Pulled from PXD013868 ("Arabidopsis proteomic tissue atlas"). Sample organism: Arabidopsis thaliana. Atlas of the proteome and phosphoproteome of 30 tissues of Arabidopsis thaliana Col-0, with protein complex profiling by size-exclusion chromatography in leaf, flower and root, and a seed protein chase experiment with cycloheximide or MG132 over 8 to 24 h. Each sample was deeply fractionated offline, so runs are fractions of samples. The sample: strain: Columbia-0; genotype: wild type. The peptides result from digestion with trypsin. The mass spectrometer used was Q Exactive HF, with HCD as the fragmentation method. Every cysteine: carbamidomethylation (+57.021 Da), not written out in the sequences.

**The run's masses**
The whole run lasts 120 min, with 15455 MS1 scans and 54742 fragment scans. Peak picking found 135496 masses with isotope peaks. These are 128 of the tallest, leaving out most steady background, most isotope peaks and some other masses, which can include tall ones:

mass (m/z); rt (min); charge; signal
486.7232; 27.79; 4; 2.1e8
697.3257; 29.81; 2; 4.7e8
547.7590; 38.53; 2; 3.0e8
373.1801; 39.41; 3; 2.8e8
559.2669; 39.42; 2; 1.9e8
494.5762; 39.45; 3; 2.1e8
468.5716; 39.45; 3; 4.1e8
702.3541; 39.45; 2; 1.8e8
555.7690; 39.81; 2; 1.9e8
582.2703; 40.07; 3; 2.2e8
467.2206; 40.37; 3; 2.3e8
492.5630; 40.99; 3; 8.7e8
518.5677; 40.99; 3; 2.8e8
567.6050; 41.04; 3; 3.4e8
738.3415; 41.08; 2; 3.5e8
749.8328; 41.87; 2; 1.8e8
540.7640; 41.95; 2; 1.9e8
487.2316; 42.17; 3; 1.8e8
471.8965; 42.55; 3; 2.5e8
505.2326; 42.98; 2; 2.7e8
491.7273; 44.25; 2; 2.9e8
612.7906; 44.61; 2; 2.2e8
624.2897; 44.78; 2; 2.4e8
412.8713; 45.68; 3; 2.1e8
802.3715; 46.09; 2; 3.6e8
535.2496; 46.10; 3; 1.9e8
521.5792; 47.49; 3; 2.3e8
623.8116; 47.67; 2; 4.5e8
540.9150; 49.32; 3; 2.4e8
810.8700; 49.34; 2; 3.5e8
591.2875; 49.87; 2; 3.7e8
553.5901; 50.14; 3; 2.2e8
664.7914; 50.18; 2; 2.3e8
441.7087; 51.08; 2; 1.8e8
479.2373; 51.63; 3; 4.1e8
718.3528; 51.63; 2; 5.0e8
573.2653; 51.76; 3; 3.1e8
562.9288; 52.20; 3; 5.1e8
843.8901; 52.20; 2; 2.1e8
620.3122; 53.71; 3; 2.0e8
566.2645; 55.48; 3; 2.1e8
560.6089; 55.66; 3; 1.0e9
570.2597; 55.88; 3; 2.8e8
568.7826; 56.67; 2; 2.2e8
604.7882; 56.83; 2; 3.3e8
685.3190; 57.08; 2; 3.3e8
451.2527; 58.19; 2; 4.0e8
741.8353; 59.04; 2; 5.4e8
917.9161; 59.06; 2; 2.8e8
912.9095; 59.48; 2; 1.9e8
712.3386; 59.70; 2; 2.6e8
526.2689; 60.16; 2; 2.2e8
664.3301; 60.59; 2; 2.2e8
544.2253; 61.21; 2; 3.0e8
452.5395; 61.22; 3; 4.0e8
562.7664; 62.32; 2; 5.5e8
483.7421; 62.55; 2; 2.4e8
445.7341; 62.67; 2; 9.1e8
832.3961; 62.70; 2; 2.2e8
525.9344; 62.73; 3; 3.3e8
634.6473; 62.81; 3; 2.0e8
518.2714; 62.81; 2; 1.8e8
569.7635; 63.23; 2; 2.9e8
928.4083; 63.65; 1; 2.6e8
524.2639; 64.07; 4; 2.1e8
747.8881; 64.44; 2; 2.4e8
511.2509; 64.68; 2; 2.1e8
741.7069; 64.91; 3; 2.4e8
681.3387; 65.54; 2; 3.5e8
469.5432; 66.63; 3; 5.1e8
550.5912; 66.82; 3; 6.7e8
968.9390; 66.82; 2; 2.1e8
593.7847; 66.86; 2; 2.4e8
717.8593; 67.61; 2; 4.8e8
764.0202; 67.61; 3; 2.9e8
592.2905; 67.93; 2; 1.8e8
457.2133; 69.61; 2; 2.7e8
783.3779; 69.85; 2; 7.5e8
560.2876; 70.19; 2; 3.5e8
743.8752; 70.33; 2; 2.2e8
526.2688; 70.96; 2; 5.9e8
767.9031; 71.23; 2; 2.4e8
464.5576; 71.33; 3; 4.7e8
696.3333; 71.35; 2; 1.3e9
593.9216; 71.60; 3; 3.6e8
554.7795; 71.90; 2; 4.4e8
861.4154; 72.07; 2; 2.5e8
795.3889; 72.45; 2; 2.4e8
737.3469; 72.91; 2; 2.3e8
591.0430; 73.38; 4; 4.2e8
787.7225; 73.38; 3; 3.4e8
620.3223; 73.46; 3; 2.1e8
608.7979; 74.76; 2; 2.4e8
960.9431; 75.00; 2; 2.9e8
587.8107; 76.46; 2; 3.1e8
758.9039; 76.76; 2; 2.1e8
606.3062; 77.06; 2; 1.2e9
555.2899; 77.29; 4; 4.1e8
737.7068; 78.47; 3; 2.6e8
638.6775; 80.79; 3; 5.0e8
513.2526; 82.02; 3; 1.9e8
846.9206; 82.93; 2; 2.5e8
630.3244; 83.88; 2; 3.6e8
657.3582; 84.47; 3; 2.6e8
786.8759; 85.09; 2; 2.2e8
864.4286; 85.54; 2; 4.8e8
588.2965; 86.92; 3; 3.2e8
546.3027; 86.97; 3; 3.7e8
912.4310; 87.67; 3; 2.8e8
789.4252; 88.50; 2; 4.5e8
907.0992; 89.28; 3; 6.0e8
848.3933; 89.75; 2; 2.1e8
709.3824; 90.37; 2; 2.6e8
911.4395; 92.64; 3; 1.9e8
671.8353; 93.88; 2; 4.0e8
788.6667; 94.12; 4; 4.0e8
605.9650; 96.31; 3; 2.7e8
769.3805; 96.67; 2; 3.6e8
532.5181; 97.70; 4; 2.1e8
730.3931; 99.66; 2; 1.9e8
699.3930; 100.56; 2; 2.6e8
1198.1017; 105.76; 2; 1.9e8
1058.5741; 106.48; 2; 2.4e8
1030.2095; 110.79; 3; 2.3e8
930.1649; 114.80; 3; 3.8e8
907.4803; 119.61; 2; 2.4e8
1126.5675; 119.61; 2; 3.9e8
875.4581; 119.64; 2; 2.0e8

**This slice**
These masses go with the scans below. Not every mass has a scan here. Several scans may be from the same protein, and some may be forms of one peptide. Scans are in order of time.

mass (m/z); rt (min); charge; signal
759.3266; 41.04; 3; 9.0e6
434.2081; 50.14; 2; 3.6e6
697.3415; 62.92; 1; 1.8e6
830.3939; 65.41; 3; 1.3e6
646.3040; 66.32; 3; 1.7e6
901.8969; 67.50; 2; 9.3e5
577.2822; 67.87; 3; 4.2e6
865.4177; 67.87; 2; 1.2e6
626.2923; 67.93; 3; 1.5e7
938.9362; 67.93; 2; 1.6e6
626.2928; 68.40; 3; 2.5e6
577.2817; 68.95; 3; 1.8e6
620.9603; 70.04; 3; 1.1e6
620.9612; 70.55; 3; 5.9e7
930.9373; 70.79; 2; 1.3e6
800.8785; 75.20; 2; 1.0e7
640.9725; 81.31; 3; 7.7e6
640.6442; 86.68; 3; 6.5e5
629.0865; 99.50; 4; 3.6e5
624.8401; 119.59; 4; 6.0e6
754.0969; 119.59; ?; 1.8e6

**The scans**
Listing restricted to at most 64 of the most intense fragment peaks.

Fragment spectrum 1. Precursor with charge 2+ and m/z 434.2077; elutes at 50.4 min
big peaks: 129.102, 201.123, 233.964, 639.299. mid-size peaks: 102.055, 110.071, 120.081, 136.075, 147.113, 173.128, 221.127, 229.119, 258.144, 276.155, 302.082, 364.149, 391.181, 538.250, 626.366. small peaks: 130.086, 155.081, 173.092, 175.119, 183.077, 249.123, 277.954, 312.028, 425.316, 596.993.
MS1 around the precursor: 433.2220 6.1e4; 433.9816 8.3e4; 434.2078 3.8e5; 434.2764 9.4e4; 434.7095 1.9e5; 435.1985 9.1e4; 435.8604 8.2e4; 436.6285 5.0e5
Proposed peptide: DLTFDEK, 0.99
Identified fragments:
- 102.055: imm E
- 120.081: imm F
- 129.102: y1-H2O+
- 130.086: y1-NH3+
- 147.113: y1+
- 201.123: a2+
- 221.127: TF-CO internal
- 229.119: b2+
- 249.123: TF internal
- 258.144: y2-H2O+
- 276.155: y2+
- 364.149: TFD internal
- 391.181: y3+
- 538.250: y4+
- 639.299: y5+

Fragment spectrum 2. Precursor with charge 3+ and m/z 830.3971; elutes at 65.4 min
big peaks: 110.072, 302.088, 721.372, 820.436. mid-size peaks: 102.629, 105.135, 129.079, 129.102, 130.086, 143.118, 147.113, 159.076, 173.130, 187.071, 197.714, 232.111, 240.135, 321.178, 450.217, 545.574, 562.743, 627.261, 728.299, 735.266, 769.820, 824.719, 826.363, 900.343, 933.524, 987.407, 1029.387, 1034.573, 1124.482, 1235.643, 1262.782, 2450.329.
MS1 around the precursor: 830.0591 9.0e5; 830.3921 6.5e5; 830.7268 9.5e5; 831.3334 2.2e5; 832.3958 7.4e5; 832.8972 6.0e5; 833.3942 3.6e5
Proposed peptide: DAESFHNSVHESNTLVTGLESSK selected as M+1, 0.98
Identified fragments:
- 110.072: imm H
- 129.102: y1-H2O+
- 130.086: y1-NH3+
- 147.113: y1+
- 159.076: a2+
- 187.071: b2+
- 321.178: y3+
- 450.217: y4+
- 562.743: b10++
- 627.261: b11++
- 721.372: y7+
- 769.820: b14-NH3++
- 820.436: y8+
- 826.363: b15-NH3++
- 933.524: y9+
- 987.407: b9+
- 1034.573: y10+
- 1124.482: b10+
- 1235.643: y12+

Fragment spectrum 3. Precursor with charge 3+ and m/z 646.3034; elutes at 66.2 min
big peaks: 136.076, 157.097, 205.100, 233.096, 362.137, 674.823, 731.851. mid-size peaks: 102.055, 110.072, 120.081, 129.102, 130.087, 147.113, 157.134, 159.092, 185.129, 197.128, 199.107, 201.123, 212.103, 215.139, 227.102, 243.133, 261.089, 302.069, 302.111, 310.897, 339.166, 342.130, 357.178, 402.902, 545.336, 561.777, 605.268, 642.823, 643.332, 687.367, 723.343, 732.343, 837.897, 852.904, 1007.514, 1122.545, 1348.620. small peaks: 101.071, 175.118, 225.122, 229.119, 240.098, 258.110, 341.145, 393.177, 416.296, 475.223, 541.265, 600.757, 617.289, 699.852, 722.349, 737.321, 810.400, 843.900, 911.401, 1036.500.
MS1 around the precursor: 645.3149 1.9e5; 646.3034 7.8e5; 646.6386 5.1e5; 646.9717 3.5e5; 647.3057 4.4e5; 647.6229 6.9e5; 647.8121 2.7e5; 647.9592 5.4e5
Proposed peptide: TMEINPEN(deam)SIM(ox)DELRK, 0.99
Identified fragments:
- 102.055: imm E
- 129.102: y1-H2O+
- 130.087: y1-NH3+
- 147.113: y1+
- 199.107: PE-CO internal
- 201.123: SI internal
- 205.100: a2+
- 212.103: NP internal
- 215.139: EI-CO internal
- 225.122: EI-H2O internal
- 227.102: PE internal
- 233.096: b2+
- 243.133: EI internal
- 261.089: ME internal
- 339.166: EIN-H2O internal
- 341.145: NPE internal
- 342.130: PEN(deam) internal
- 357.178: EIN internal
- 362.137: b3+
- 416.296: y3+
- 475.223: b4+
- 545.336: y4+
- 561.777: y9++
- 617.289: y10-H2O++
- 642.823: y11-CH4SO++
- 643.332: y5-NH3+
- 674.823: y11++
- 723.343: y12-NH3++
- 731.851: y12++
- 843.900: y14-H2O++
- 852.904: y14++
- 1007.514: y8+
- 1122.545: y9+
- 1348.620: y11+

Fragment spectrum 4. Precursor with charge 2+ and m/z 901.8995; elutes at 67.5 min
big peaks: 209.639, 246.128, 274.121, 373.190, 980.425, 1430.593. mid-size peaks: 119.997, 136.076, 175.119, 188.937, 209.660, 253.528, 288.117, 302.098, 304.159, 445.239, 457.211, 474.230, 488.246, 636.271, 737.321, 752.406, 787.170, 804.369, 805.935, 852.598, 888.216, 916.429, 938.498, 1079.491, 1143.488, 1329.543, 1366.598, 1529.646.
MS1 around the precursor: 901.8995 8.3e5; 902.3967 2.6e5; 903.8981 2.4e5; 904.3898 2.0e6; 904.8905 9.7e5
Proposed peptide: CLVTGEYGWTANM(ox)ER, 0.99
Identified fragments:
- 136.076: imm Y
- 175.119: y1+
- 246.128: a2+
- 274.121: b2+
- 288.117: TGE internal
- 304.159: y2+
- 373.190: b3+
- 474.230: b4+
- 636.271: y5+
- 737.321: y6+
- 980.425: y8+
- 1079.491: y9-CH4SO+
- 1143.488: y9+
- 1329.543: y11+
- 1366.598: y12-CH4SO+
- 1430.593: y12+
- 1529.646: y13+

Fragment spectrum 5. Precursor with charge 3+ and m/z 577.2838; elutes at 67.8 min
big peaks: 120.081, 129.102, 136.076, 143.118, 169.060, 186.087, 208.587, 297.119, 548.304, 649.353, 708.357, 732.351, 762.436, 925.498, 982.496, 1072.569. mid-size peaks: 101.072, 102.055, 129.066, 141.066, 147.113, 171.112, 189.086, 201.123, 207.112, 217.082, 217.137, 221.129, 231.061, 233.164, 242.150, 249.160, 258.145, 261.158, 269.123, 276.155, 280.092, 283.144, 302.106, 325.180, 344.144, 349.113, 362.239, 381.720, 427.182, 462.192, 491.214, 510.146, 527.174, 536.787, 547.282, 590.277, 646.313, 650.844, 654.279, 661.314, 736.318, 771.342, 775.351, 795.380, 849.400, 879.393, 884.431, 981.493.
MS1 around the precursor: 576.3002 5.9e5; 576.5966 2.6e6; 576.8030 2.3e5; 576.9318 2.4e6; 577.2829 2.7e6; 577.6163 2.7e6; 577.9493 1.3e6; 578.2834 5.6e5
Proposed peptide: EGQN(deam)DIFYITGESKK, 0.90; or EGQNDIFYITGESKK selected as M+1, 0.05
Identified fragments (best match):
- 101.072: imm Q
- 102.055: a1+
- 120.081: imm F
- 129.102: y1-H2O+
- 136.076: imm Y
- 147.113: y1+
- 169.060: b2-H2O+
- 186.087: GQ internal
- 189.086: ES-CO internal
- 217.082: ES internal
- 231.061: N(deam)D internal
- 233.164: IF-CO internal
- 261.158: IF internal
- 297.119: b3-H2O+
- 325.180: y6++
- 344.144: N(deam)DI internal
- 362.239: y3+
- 381.720: y7++
- 491.214: N(deam)DIF internal
- 527.174: b5-H2O+
- 536.787: y9++
- 548.304: y5+
- 649.353: y6+
- 650.844: y11++
- 708.357: y12++
- 762.436: y7+
- 925.498: y8+
- 1072.569: y9+

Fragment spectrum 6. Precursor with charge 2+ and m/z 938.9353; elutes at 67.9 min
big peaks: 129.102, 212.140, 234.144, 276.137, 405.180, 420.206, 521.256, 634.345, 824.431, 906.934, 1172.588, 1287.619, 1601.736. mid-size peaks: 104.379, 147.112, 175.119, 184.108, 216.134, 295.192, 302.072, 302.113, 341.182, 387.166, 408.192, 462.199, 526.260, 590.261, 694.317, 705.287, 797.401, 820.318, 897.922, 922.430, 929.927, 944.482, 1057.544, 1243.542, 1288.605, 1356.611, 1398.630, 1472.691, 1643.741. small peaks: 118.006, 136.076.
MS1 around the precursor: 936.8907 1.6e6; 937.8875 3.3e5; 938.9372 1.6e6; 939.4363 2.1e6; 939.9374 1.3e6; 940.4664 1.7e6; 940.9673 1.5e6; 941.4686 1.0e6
Proposed peptide: M(ox)KEGQN(deam)DIFYITGESK, 0.99
Identified fragments:
- 129.102: y1-H2O+
- 136.076: imm Y
- 147.112: y1+
- 212.140: b2-CH4SO+
- 216.134: y2-H2O+
- 234.144: y2+
- 276.137: b2+
- 341.182: b3-CH4SO+
- 387.166: b3-H2O+
- 405.180: b3+
- 420.206: y4+
- 462.199: b4+
- 521.256: y5+
- 526.260: b5-CH4SO+
- 590.261: b5+
- 634.345: y6+
- 705.287: b6+
- 797.401: y7+
- 820.318: b7+
- 906.934: parent-CH4SO++
- 929.927: parent-H2O++
- 944.482: y8+
- 1057.544: y9+
- 1172.588: y10+
- 1243.542: b10+
- 1287.619: y11+
- 1356.611: b11+
- 1398.630: y12-NH3+
- 1472.691: y13+
- 1601.736: y14+
- 1643.741: b14+

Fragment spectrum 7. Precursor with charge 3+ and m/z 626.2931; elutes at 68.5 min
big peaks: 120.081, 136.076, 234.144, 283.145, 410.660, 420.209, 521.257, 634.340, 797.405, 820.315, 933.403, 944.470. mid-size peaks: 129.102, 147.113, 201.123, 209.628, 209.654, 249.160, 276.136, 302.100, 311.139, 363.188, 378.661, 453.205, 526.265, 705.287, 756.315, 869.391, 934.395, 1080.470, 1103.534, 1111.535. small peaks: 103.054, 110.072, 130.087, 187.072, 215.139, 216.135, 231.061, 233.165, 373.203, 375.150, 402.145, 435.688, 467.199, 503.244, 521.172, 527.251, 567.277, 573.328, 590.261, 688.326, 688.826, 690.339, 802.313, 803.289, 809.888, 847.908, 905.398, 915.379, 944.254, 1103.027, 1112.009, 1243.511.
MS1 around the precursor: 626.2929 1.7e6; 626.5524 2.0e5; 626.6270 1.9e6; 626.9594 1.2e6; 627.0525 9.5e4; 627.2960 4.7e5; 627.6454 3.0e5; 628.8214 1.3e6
Same neutral mass as scan 6, in a different charge state. The peaks in common include scan 6's b7+, y1+, y2+, y4+, y5+, y6+, y7+ and y8+.
Proposed peptide: M(ox)KEGQN(deam)DIFYITGESK, 0.95
Identified fragments:
- 120.081: imm F
- 129.102: y1-H2O+
- 130.087: y1-NH3+
- 136.076: imm Y
- 147.113: y1+
- 187.072: EG internal
- 215.139: IT internal
- 216.135: y2-H2O+
- 231.061: N(deam)D internal
- 234.144: y2+
- 276.136: b2+
- 283.145: FY-CO internal
- 311.139: FY internal
- 363.188: y3+
- 375.150: TGES internal
- 402.145: b7-NH3++
- 410.660: b7++
- 420.209: y4+
- 467.199: b8++
- 503.244: y5-H2O+
- 521.257: y5+
- 526.265: b5-CH4SO+
- 590.261: b5+
- 634.340: y6+
- 705.287: b6+
- 756.315: b7-CH4SO+
- 797.405: y7+
- 802.313: b7-H2O+
- 803.289: b7-NH3+
- 820.315: b7+
- 905.398: a8+
- 915.379: b8-H2O+
- 933.403: b8+
- 944.470: y8+
- 1080.470: b9+

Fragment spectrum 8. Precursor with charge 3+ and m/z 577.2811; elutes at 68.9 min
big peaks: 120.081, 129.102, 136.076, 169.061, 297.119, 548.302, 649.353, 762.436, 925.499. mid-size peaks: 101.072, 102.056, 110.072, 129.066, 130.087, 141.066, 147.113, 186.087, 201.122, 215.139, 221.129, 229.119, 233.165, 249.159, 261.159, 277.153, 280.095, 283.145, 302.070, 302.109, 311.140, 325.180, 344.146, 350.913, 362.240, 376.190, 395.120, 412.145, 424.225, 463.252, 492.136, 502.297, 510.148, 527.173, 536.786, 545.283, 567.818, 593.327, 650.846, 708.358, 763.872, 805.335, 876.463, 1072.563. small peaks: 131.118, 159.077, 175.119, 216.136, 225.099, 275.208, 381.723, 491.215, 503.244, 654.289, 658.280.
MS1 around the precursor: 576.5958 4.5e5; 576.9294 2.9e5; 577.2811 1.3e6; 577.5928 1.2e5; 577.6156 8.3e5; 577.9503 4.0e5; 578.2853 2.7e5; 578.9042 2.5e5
The same precursor as scan 5. Recurring here: scan 5's y6++, y7+, y7++, y8+, y9+, y9++, y11++ and y12++.
Proposed peptide: EGQN(deam)DIFYITGESKK, 0.99
Identified fragments:
- 101.072: imm Q
- 102.056: a1+
- 120.081: imm F
- 129.102: y1-H2O+
- 130.087: y1-NH3+
- 136.076: imm Y
- 147.113: y1+
- 159.077: a2+
- 169.061: b2-H2O+
- 186.087: GQ internal
- 201.122: DI-CO internal
- 215.139: IT internal
- 216.136: SK internal
- 229.119: DI internal
- 233.165: IF-CO internal
- 249.159: YI-CO internal
- 261.159: IF internal
- 275.208: y2+
- 277.153: YI internal
- 283.145: FY-CO internal
- 297.119: b3-H2O+
- 311.140: FY internal
- 325.180: y6++
- 344.146: N(deam)DI internal
- 362.240: y3+
- 376.190: DIF internal
- 381.723: y7++
- 412.145: b4-H2O+
- 424.225: IFY internal
- 463.252: y8++
- 491.215: N(deam)DIF internal
- 527.173: b5-H2O+
- 536.786: y9++
- 548.302: y5+
- 593.327: y10++
- 649.353: y6+
- 650.846: y11++
- 708.358: y12++
- 762.436: y7+
- 763.872: y13-NH3++
- 805.335: b7+
- 925.499: y8+
- 1072.563: y9+

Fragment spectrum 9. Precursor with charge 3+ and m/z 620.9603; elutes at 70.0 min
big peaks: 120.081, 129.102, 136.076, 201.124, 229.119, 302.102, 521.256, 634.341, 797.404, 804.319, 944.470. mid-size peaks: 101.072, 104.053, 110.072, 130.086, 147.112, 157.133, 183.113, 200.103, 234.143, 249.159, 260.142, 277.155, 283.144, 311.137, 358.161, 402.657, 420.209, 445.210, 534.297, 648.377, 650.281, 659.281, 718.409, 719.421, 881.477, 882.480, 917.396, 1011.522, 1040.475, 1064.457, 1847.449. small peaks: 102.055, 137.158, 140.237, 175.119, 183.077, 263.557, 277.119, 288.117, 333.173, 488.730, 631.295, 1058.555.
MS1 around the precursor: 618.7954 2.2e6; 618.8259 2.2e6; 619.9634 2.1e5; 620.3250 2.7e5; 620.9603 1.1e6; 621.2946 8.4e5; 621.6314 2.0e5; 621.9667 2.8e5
Relative to scan 6, this peptide measures about 16.00 Da lighter. Shared peaks include that scan's y1+, y2+, y4+, y5+, y6+, y7+ and y8+. Shifted by that mass: that scan's b2+ to 260.142, b7+ to 804.319.
Proposed peptide: MKEGQN(deam)DIFYITGESK, 0.75; or MKEGQ(deam)NDIFYITGESK, 0.25
Identified fragments (best match):
- 101.072: imm Q
- 102.055: imm E
- 104.053: imm M
- 120.081: imm F
- 129.102: y1-H2O+
- 130.086: y1-NH3+
- 136.076: imm Y
- 147.112: y1+
- 201.124: DI-CO internal
- 229.119: DI internal
- 234.143: y2+
- 249.159: YI-CO internal
- 260.142: b2+
- 277.155: YI internal
- 283.144: FY-CO internal
- 288.117: TGE internal
- 311.137: FY internal
- 402.657: b7++
- 420.209: y4+
- 521.256: y5+
- 634.341: y6+
- 797.404: y7+
- 804.319: b7+
- 917.396: b8+
- 944.470: y8+
- 1064.457: b9+

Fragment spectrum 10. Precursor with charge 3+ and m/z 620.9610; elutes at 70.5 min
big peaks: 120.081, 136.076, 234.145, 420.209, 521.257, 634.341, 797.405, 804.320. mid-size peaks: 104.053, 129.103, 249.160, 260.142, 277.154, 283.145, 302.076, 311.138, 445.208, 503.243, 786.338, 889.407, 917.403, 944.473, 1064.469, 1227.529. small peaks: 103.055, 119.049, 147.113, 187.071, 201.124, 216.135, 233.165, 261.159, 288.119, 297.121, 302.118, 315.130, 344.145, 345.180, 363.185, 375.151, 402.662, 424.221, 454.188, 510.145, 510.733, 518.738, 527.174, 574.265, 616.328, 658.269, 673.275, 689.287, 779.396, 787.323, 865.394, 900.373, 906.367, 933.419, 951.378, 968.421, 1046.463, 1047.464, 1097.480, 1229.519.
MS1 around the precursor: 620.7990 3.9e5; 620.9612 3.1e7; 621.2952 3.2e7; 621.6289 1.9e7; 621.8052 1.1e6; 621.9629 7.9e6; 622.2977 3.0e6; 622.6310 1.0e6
Compared with scan 6, the neutral mass is about 15.99 Da lighter. Recurring here: that scan's y1+, y2+, y4+, y5+, y6+, y7+ and y8+. Shifted by that mass: that scan's b2+ to 260.142, b5+ to 574.265, b6+ to 689.287, b7+ to 804.320, b10+ to 1227.529.
Proposed peptide: MKEGQN(deam)DIFYITGESK, 0.95
Identified fragments:
- 104.053: imm M
- 120.081: imm F
- 129.103: y1-H2O+
- 136.076: imm Y
- 147.113: y1+
- 187.071: EG internal
- 216.135: y2-H2O+
- 233.165: IF-CO internal
- 234.145: y2+
- 249.160: YI-CO internal
- 260.142: b2+
- 261.159: IF internal
- 277.154: YI internal
- 283.145: FY-CO internal
- 288.119: TGE internal
- 297.121: EGQ-H2O internal
- 311.138: FY internal
- 315.130: EGQ internal
- 344.145: N(deam)DI internal
- 345.180: y3-H2O+
- 363.185: y3+
- 375.151: TGES internal
- 402.662: b7++
- 420.209: y4+
- 424.221: IFY internal
- 503.243: y5-H2O+
- 521.257: y5+
- 574.265: b5+
- 616.328: y6-H2O+
- 634.341: y6+
- 689.287: b6+
- 779.396: y7-H2O+
- 797.405: y7+
- 804.320: b7+
- 889.407: a8+
- 900.373: b8-NH3+
- 917.403: b8+
- 944.473: y8+
- 1046.463: b9-H2O+
- 1047.464: b9-H2O+ M+1
- 1064.469: b9+
- 1227.529: b10+

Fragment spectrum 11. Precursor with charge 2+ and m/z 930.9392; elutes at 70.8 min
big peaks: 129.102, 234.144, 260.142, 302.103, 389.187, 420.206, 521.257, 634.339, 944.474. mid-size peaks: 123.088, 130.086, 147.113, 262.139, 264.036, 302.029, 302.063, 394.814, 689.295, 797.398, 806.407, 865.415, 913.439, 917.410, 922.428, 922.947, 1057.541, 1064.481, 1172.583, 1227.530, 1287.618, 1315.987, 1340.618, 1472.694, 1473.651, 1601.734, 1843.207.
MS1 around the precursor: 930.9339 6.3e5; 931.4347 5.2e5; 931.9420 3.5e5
Same neutral mass as scan 10, at another charge and at about the same time. The peaks in common include that scan's b10+, y1+, y2+, y4+, y5+, y6+, y7+ and y8+.
Proposed peptide: MKEGQN(deam)DIFYITGESK, 0.98
Identified fragments:
- 129.102: y1-H2O+
- 130.086: y1-NH3+
- 147.113: y1+
- 234.144: y2+
- 260.142: b2+
- 389.187: b3+
- 420.206: y4+
- 521.257: y5+
- 634.339: y6+
- 689.295: b6+
- 797.398: y7+
- 865.415: y15++
- 917.410: b8+
- 922.428: parent-NH3++
- 944.474: y8+
- 1057.541: y9+
- 1064.481: b9+
- 1172.583: y10+
- 1227.530: b10+
- 1287.618: y11+
- 1340.618: b11+
- 1472.694: y13+
- 1601.734: y14+

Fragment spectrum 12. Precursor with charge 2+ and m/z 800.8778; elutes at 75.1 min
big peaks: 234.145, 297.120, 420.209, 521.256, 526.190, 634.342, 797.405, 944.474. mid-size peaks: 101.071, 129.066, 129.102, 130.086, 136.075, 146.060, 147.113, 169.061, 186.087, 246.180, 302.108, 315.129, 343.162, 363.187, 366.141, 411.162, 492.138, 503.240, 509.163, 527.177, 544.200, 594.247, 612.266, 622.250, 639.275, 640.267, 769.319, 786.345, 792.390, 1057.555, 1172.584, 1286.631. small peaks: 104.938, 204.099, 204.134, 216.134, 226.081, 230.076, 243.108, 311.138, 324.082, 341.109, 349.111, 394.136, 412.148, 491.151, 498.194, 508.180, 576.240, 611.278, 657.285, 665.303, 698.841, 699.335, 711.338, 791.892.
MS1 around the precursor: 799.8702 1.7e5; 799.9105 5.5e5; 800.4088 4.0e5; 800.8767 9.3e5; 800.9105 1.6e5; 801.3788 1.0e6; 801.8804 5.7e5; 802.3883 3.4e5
Against scan 10, this peptide measures about 260.12 Da lighter. Shared peaks include scan 10's y1+, y2+, y3+, y4+, y5+, y6+, y7+ and y8+. Moved by the same mass: that scan's b7+ to 544.200 (b5+ here), b8+ to 657.285 (b6+ here).
Proposed peptide: EGQNDIFYITGESK, 0.99
Identified fragments:
- 101.071: imm Q
- 129.102: y1-H2O+
- 130.086: y1-NH3+
- 136.075: imm Y
- 147.113: y1+
- 169.061: b2-H2O+
- 186.087: GQ internal
- 216.134: y2-H2O+
- 230.076: ND internal
- 234.145: y2+
- 243.108: QN internal
- 297.120: b3-H2O+
- 311.138: FY internal
- 315.129: b3+
- 343.162: NDI internal
- 363.187: y3+
- 411.162: b4-H2O+
- 412.148: b4-NH3+
- 420.209: y4+
- 521.256: y5+
- 526.190: b5-H2O+
- 527.177: b5-NH3+
- 544.200: b5+
- 634.342: y6+
- 639.275: b6-H2O+
- 657.285: b6+
- 698.841: y12-H2O++
- 699.335: y12-NH3++
- 786.345: b7-H2O+
- 797.405: y7+
- 944.474: y8+
- 1057.555: y9+
- 1172.584: y10+
- 1286.631: y11+

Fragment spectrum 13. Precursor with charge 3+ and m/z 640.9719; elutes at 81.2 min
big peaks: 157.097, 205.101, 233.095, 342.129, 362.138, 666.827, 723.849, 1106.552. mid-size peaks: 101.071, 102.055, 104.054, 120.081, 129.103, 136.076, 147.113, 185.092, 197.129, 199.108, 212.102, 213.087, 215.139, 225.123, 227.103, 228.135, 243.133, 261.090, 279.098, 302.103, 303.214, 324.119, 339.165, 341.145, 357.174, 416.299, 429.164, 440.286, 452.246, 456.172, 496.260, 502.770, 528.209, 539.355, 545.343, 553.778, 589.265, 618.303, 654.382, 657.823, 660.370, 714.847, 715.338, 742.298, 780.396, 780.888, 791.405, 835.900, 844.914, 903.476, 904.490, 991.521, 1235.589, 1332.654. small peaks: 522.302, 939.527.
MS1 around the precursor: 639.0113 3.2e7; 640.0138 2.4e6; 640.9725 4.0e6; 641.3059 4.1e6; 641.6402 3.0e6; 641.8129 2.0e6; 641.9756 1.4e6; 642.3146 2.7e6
Compared with scan 3, this peptide measures about 15.99 Da lighter. Recurring here: scan 3's b2+, b3+, y1+, y3+ and y4+. Moved by the same mass, divided by the ion's charge: that scan's y8+ to 991.521, y9+ to 1106.552, y9++ to 553.778, y11+ to 1332.654, y11++ to 666.827.
Proposed peptide: TMEINPEN(deam)SIMDELRK, 0.99
Identified fragments:
- 102.055: imm E
- 104.054: imm M
- 129.103: y1-H2O+
- 147.113: y1+
- 199.108: PE-CO internal
- 205.101: a2+
- 212.102: NP internal
- 215.139: EI-CO internal
- 225.123: EI-H2O internal
- 227.103: PE internal
- 228.135: IN internal
- 233.095: b2+
- 243.133: EI internal
- 261.090: ME internal
- 303.214: y2+
- 324.119: PEN(deam)-H2O internal
- 339.165: EIN-H2O internal
- 341.145: NPE internal
- 342.129: PEN(deam) internal
- 357.174: EIN internal
- 362.138: b3+
- 416.299: y3+
- 429.164: PEN(deam)S internal
- 456.172: NPEN(deam) internal
- 496.260: y8++
- 545.343: y4+
- 553.778: y9++
- 589.265: b5+
- 618.303: y10++
- 657.823: y11-H2O++
- 660.370: y5+
- 666.827: y11++
- 714.847: y12-H2O++
- 715.338: y12-NH3++
- 723.849: y12++
- 780.396: y13++
- 791.405: y6+
- 835.900: y14-H2O++
- 844.914: y14++
- 904.490: y7+
- 991.521: y8+
- 1106.552: y9+
- 1235.589: y10+
- 1332.654: y11+

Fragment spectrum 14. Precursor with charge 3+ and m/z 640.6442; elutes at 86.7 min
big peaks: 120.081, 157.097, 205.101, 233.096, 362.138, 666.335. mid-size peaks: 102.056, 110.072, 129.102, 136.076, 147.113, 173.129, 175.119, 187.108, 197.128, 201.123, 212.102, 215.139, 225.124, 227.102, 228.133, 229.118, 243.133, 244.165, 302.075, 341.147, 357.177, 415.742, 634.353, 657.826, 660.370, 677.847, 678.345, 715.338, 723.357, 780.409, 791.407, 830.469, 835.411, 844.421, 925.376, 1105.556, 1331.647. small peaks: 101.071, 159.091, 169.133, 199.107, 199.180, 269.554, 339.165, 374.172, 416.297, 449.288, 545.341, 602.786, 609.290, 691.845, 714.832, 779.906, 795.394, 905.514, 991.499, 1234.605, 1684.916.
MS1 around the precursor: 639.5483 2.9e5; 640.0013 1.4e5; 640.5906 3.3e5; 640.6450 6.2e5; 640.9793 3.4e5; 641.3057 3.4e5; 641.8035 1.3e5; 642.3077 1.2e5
Against scan 13, the neutral mass is about 0.98 Da lighter. The peaks in common include scan 13's b2+, b3+, y1+, y3+, y4+, y5+ and y6+. Moved by the same mass, divided by the ion's charge: scan 13's y9+ to 1105.556, y10+ to 1234.605, y11++ to 666.335, y12++ to 723.357, y13++ to 779.906.
Proposed peptide: TMEINPENSIMDELRK, 0.99
Identified fragments:
- 102.056: imm E
- 129.102: y1-H2O+
- 147.113: y1+
- 173.129: SI-CO internal
- 199.107: PE-CO internal
- 201.123: SI internal
- 205.101: a2+
- 212.102: NP internal
- 215.139: EI-CO internal
- 225.124: EI-H2O internal
- 227.102: PE internal
- 228.133: IN internal
- 233.096: b2+
- 243.133: EI internal
- 339.165: EIN-H2O internal
- 341.147: NPE internal
- 357.177: EIN internal
- 362.138: b3+
- 374.172: MEI internal
- 416.297: y3+
- 545.341: y4+
- 609.290: y10-NH3++
- 657.826: y11-NH3++
- 660.370: y5+
- 666.335: y11++
- 723.357: y12++
- 779.906: y13++
- 780.409: y13++ M+1
- 791.407: y6+
- 835.411: y14-H2O++
- 844.421: y14++
- 1105.556: y9+
- 1234.605: y10+

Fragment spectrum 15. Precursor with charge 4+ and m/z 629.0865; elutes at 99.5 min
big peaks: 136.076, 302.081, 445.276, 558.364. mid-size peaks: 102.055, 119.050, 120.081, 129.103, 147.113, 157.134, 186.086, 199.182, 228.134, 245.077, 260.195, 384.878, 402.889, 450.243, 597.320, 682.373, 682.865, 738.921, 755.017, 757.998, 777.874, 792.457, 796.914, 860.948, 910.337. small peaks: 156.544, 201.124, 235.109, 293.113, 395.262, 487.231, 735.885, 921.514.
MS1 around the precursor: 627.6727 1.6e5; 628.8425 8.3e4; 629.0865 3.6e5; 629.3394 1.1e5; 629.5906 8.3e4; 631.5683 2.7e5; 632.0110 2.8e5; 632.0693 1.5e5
Proposed peptide: KKGIEVLYM(ox)VDAIDEYAIGQLK selected as M+1, 0.90
Identified fragments:
- 102.055: imm E
- 129.103: b2++
- 136.076: imm Y
- 147.113: y1+
- 186.086: GQ internal
- 235.109: YA internal
- 245.077: DE internal
- 260.195: y2+
- 293.113: EY internal
- 445.276: y4+
- 558.364: y5+
- 682.373: b12++
- 738.921: b13++
- 792.457: y7+
- 860.948: b15++
- 921.514: y8+

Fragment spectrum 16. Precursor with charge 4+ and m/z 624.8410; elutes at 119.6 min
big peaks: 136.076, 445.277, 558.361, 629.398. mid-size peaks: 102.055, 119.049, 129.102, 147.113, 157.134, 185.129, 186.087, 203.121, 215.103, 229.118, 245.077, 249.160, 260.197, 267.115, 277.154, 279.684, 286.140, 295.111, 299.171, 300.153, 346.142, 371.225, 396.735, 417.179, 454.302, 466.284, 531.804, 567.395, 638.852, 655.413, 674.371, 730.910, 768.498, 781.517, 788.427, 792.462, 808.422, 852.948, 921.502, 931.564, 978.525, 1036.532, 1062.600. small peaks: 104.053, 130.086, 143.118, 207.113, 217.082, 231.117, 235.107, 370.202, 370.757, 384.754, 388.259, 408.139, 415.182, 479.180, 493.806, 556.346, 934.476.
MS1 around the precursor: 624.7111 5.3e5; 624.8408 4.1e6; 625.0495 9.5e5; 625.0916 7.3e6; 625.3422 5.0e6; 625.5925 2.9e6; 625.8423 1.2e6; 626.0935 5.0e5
Proposed peptide: KKGIEVLYMVDAIDEYAIGQLK, 0.99
Identified fragments:
- 102.055: imm E
- 104.053: imm M
- 129.102: b2++
- 130.086: y1-NH3+
- 136.076: imm Y
- 147.113: y1+
- 157.134: AI-CO internal
- 185.129: AI internal
- 186.087: GQ internal
- 203.121: MV-CO internal
- 207.113: YA-CO internal
- 215.103: VD internal
- 217.082: DE-CO internal
- 229.118: EV internal
- 231.117: MV internal
- 235.107: YA internal
- 245.077: DE internal
- 249.160: LY-CO internal
- 260.197: y2+
- 267.115: YM-CO internal
- 277.154: LY internal
- 279.684: y5++
- 286.140: VDA internal
- 295.111: YM internal
- 299.171: IGQ internal
- 300.153: GIE internal
- 346.142: MVD internal
- 371.225: y3-NH3+
- 384.754: b7++
- 388.259: y3+
- 396.735: y7++
- 408.139: DEY internal
- 415.182: DAID internal
- 417.179: MVDA internal
- 445.277: y4+
- 466.284: b8++
- 479.180: DEYA internal
- 531.804: b9++
- 556.346: b5+
- 558.361: y5+
- 629.398: y6+
- 638.852: b11++
- 655.413: b6+
- 674.371: b12++
- 730.910: b13++
- 768.498: b7+
- 788.427: b14++
- 792.462: y7+
- 852.948: b15++
- 921.502: y8+
- 931.564: b8+
- 934.476: b16++
- 1036.532: y9+
- 1062.600: b9+
Likely also present: HLLSLDELGITLIPPIK (3+, m/z 624.71): y4+ 454.302, y7+ 781.517, b7+ 808.422, b9+ 978.525

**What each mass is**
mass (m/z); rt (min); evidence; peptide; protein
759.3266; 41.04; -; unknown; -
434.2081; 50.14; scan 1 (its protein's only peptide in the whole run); DLTFDEK; GTE3 (rests on one peptide)
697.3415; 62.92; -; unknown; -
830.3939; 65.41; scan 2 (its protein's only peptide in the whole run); DAESFHNSVHESNTLVTGLESSK selected as M+1; GTE3 (rests on one peptide)
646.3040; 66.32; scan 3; TMEINPEN(deam)SIM(ox)DELRK; HSP90-2 (or a close relative)
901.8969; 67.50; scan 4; CLVTGEYGWTANM(ox)ER; HSP90-2 (or a close relative)
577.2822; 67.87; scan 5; EGQN(deam)DIFYITGESKK; HSP90-2 (or a close relative)
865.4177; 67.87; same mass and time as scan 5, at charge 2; EGQN(deam)DIFYITGESKK; HSP90-2 (or a close relative)
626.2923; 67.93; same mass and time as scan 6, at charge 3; M(ox)KEGQN(deam)DIFYITGESK; HSP90-2 (or a close relative)
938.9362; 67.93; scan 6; M(ox)KEGQN(deam)DIFYITGESK; HSP90-2 (or a close relative)
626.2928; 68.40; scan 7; M(ox)KEGQN(deam)DIFYITGESK; HSP90-2 (or a close relative)
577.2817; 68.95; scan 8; EGQN(deam)DIFYITGESKK; HSP90-2 (or a close relative)
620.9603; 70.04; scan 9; MKEGQN(deam)DIFYITGESK (site uncertain); HSP90-2 (or a close relative)
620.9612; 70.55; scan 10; MKEGQN(deam)DIFYITGESK; HSP90-2 (or a close relative)
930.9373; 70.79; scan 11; MKEGQN(deam)DIFYITGESK; HSP90-2 (or a close relative)
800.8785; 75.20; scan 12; EGQNDIFYITGESK; HSP90-2 (or a close relative)
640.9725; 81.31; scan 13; TMEINPEN(deam)SIMDELRK; HSP90-2 (or a close relative)
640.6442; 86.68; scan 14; TMEINPENSIMDELRK; HSP90-2 (or a close relative)
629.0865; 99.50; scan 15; KKGIEVLYM(ox)VDAIDEYAIGQLK selected as M+1; HSP90-2 (or a close relative)
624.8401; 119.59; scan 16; KKGIEVLYMVDAIDEYAIGQLK; HSP90-2 (or a close relative)
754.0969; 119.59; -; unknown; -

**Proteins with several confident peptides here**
- Scans 1 and 2: 2 peptides of Transcription factor GTE3, chloroplastic (GTE3, Q9S7T1). These scans cover residues 307-313 and 389-411 of its 461 residues.
- Scans 3, 4, 5, 6, 7, 8, 9, 10, 11, 12, 13, 14, 15 and 16: 6 peptides of Heat shock protein 90-2 (HSP90-2, P55737). These scans cover residues 455-471, 484-505, 569-583 and 604-619 of its 699 residues. Each could also come from a close relative.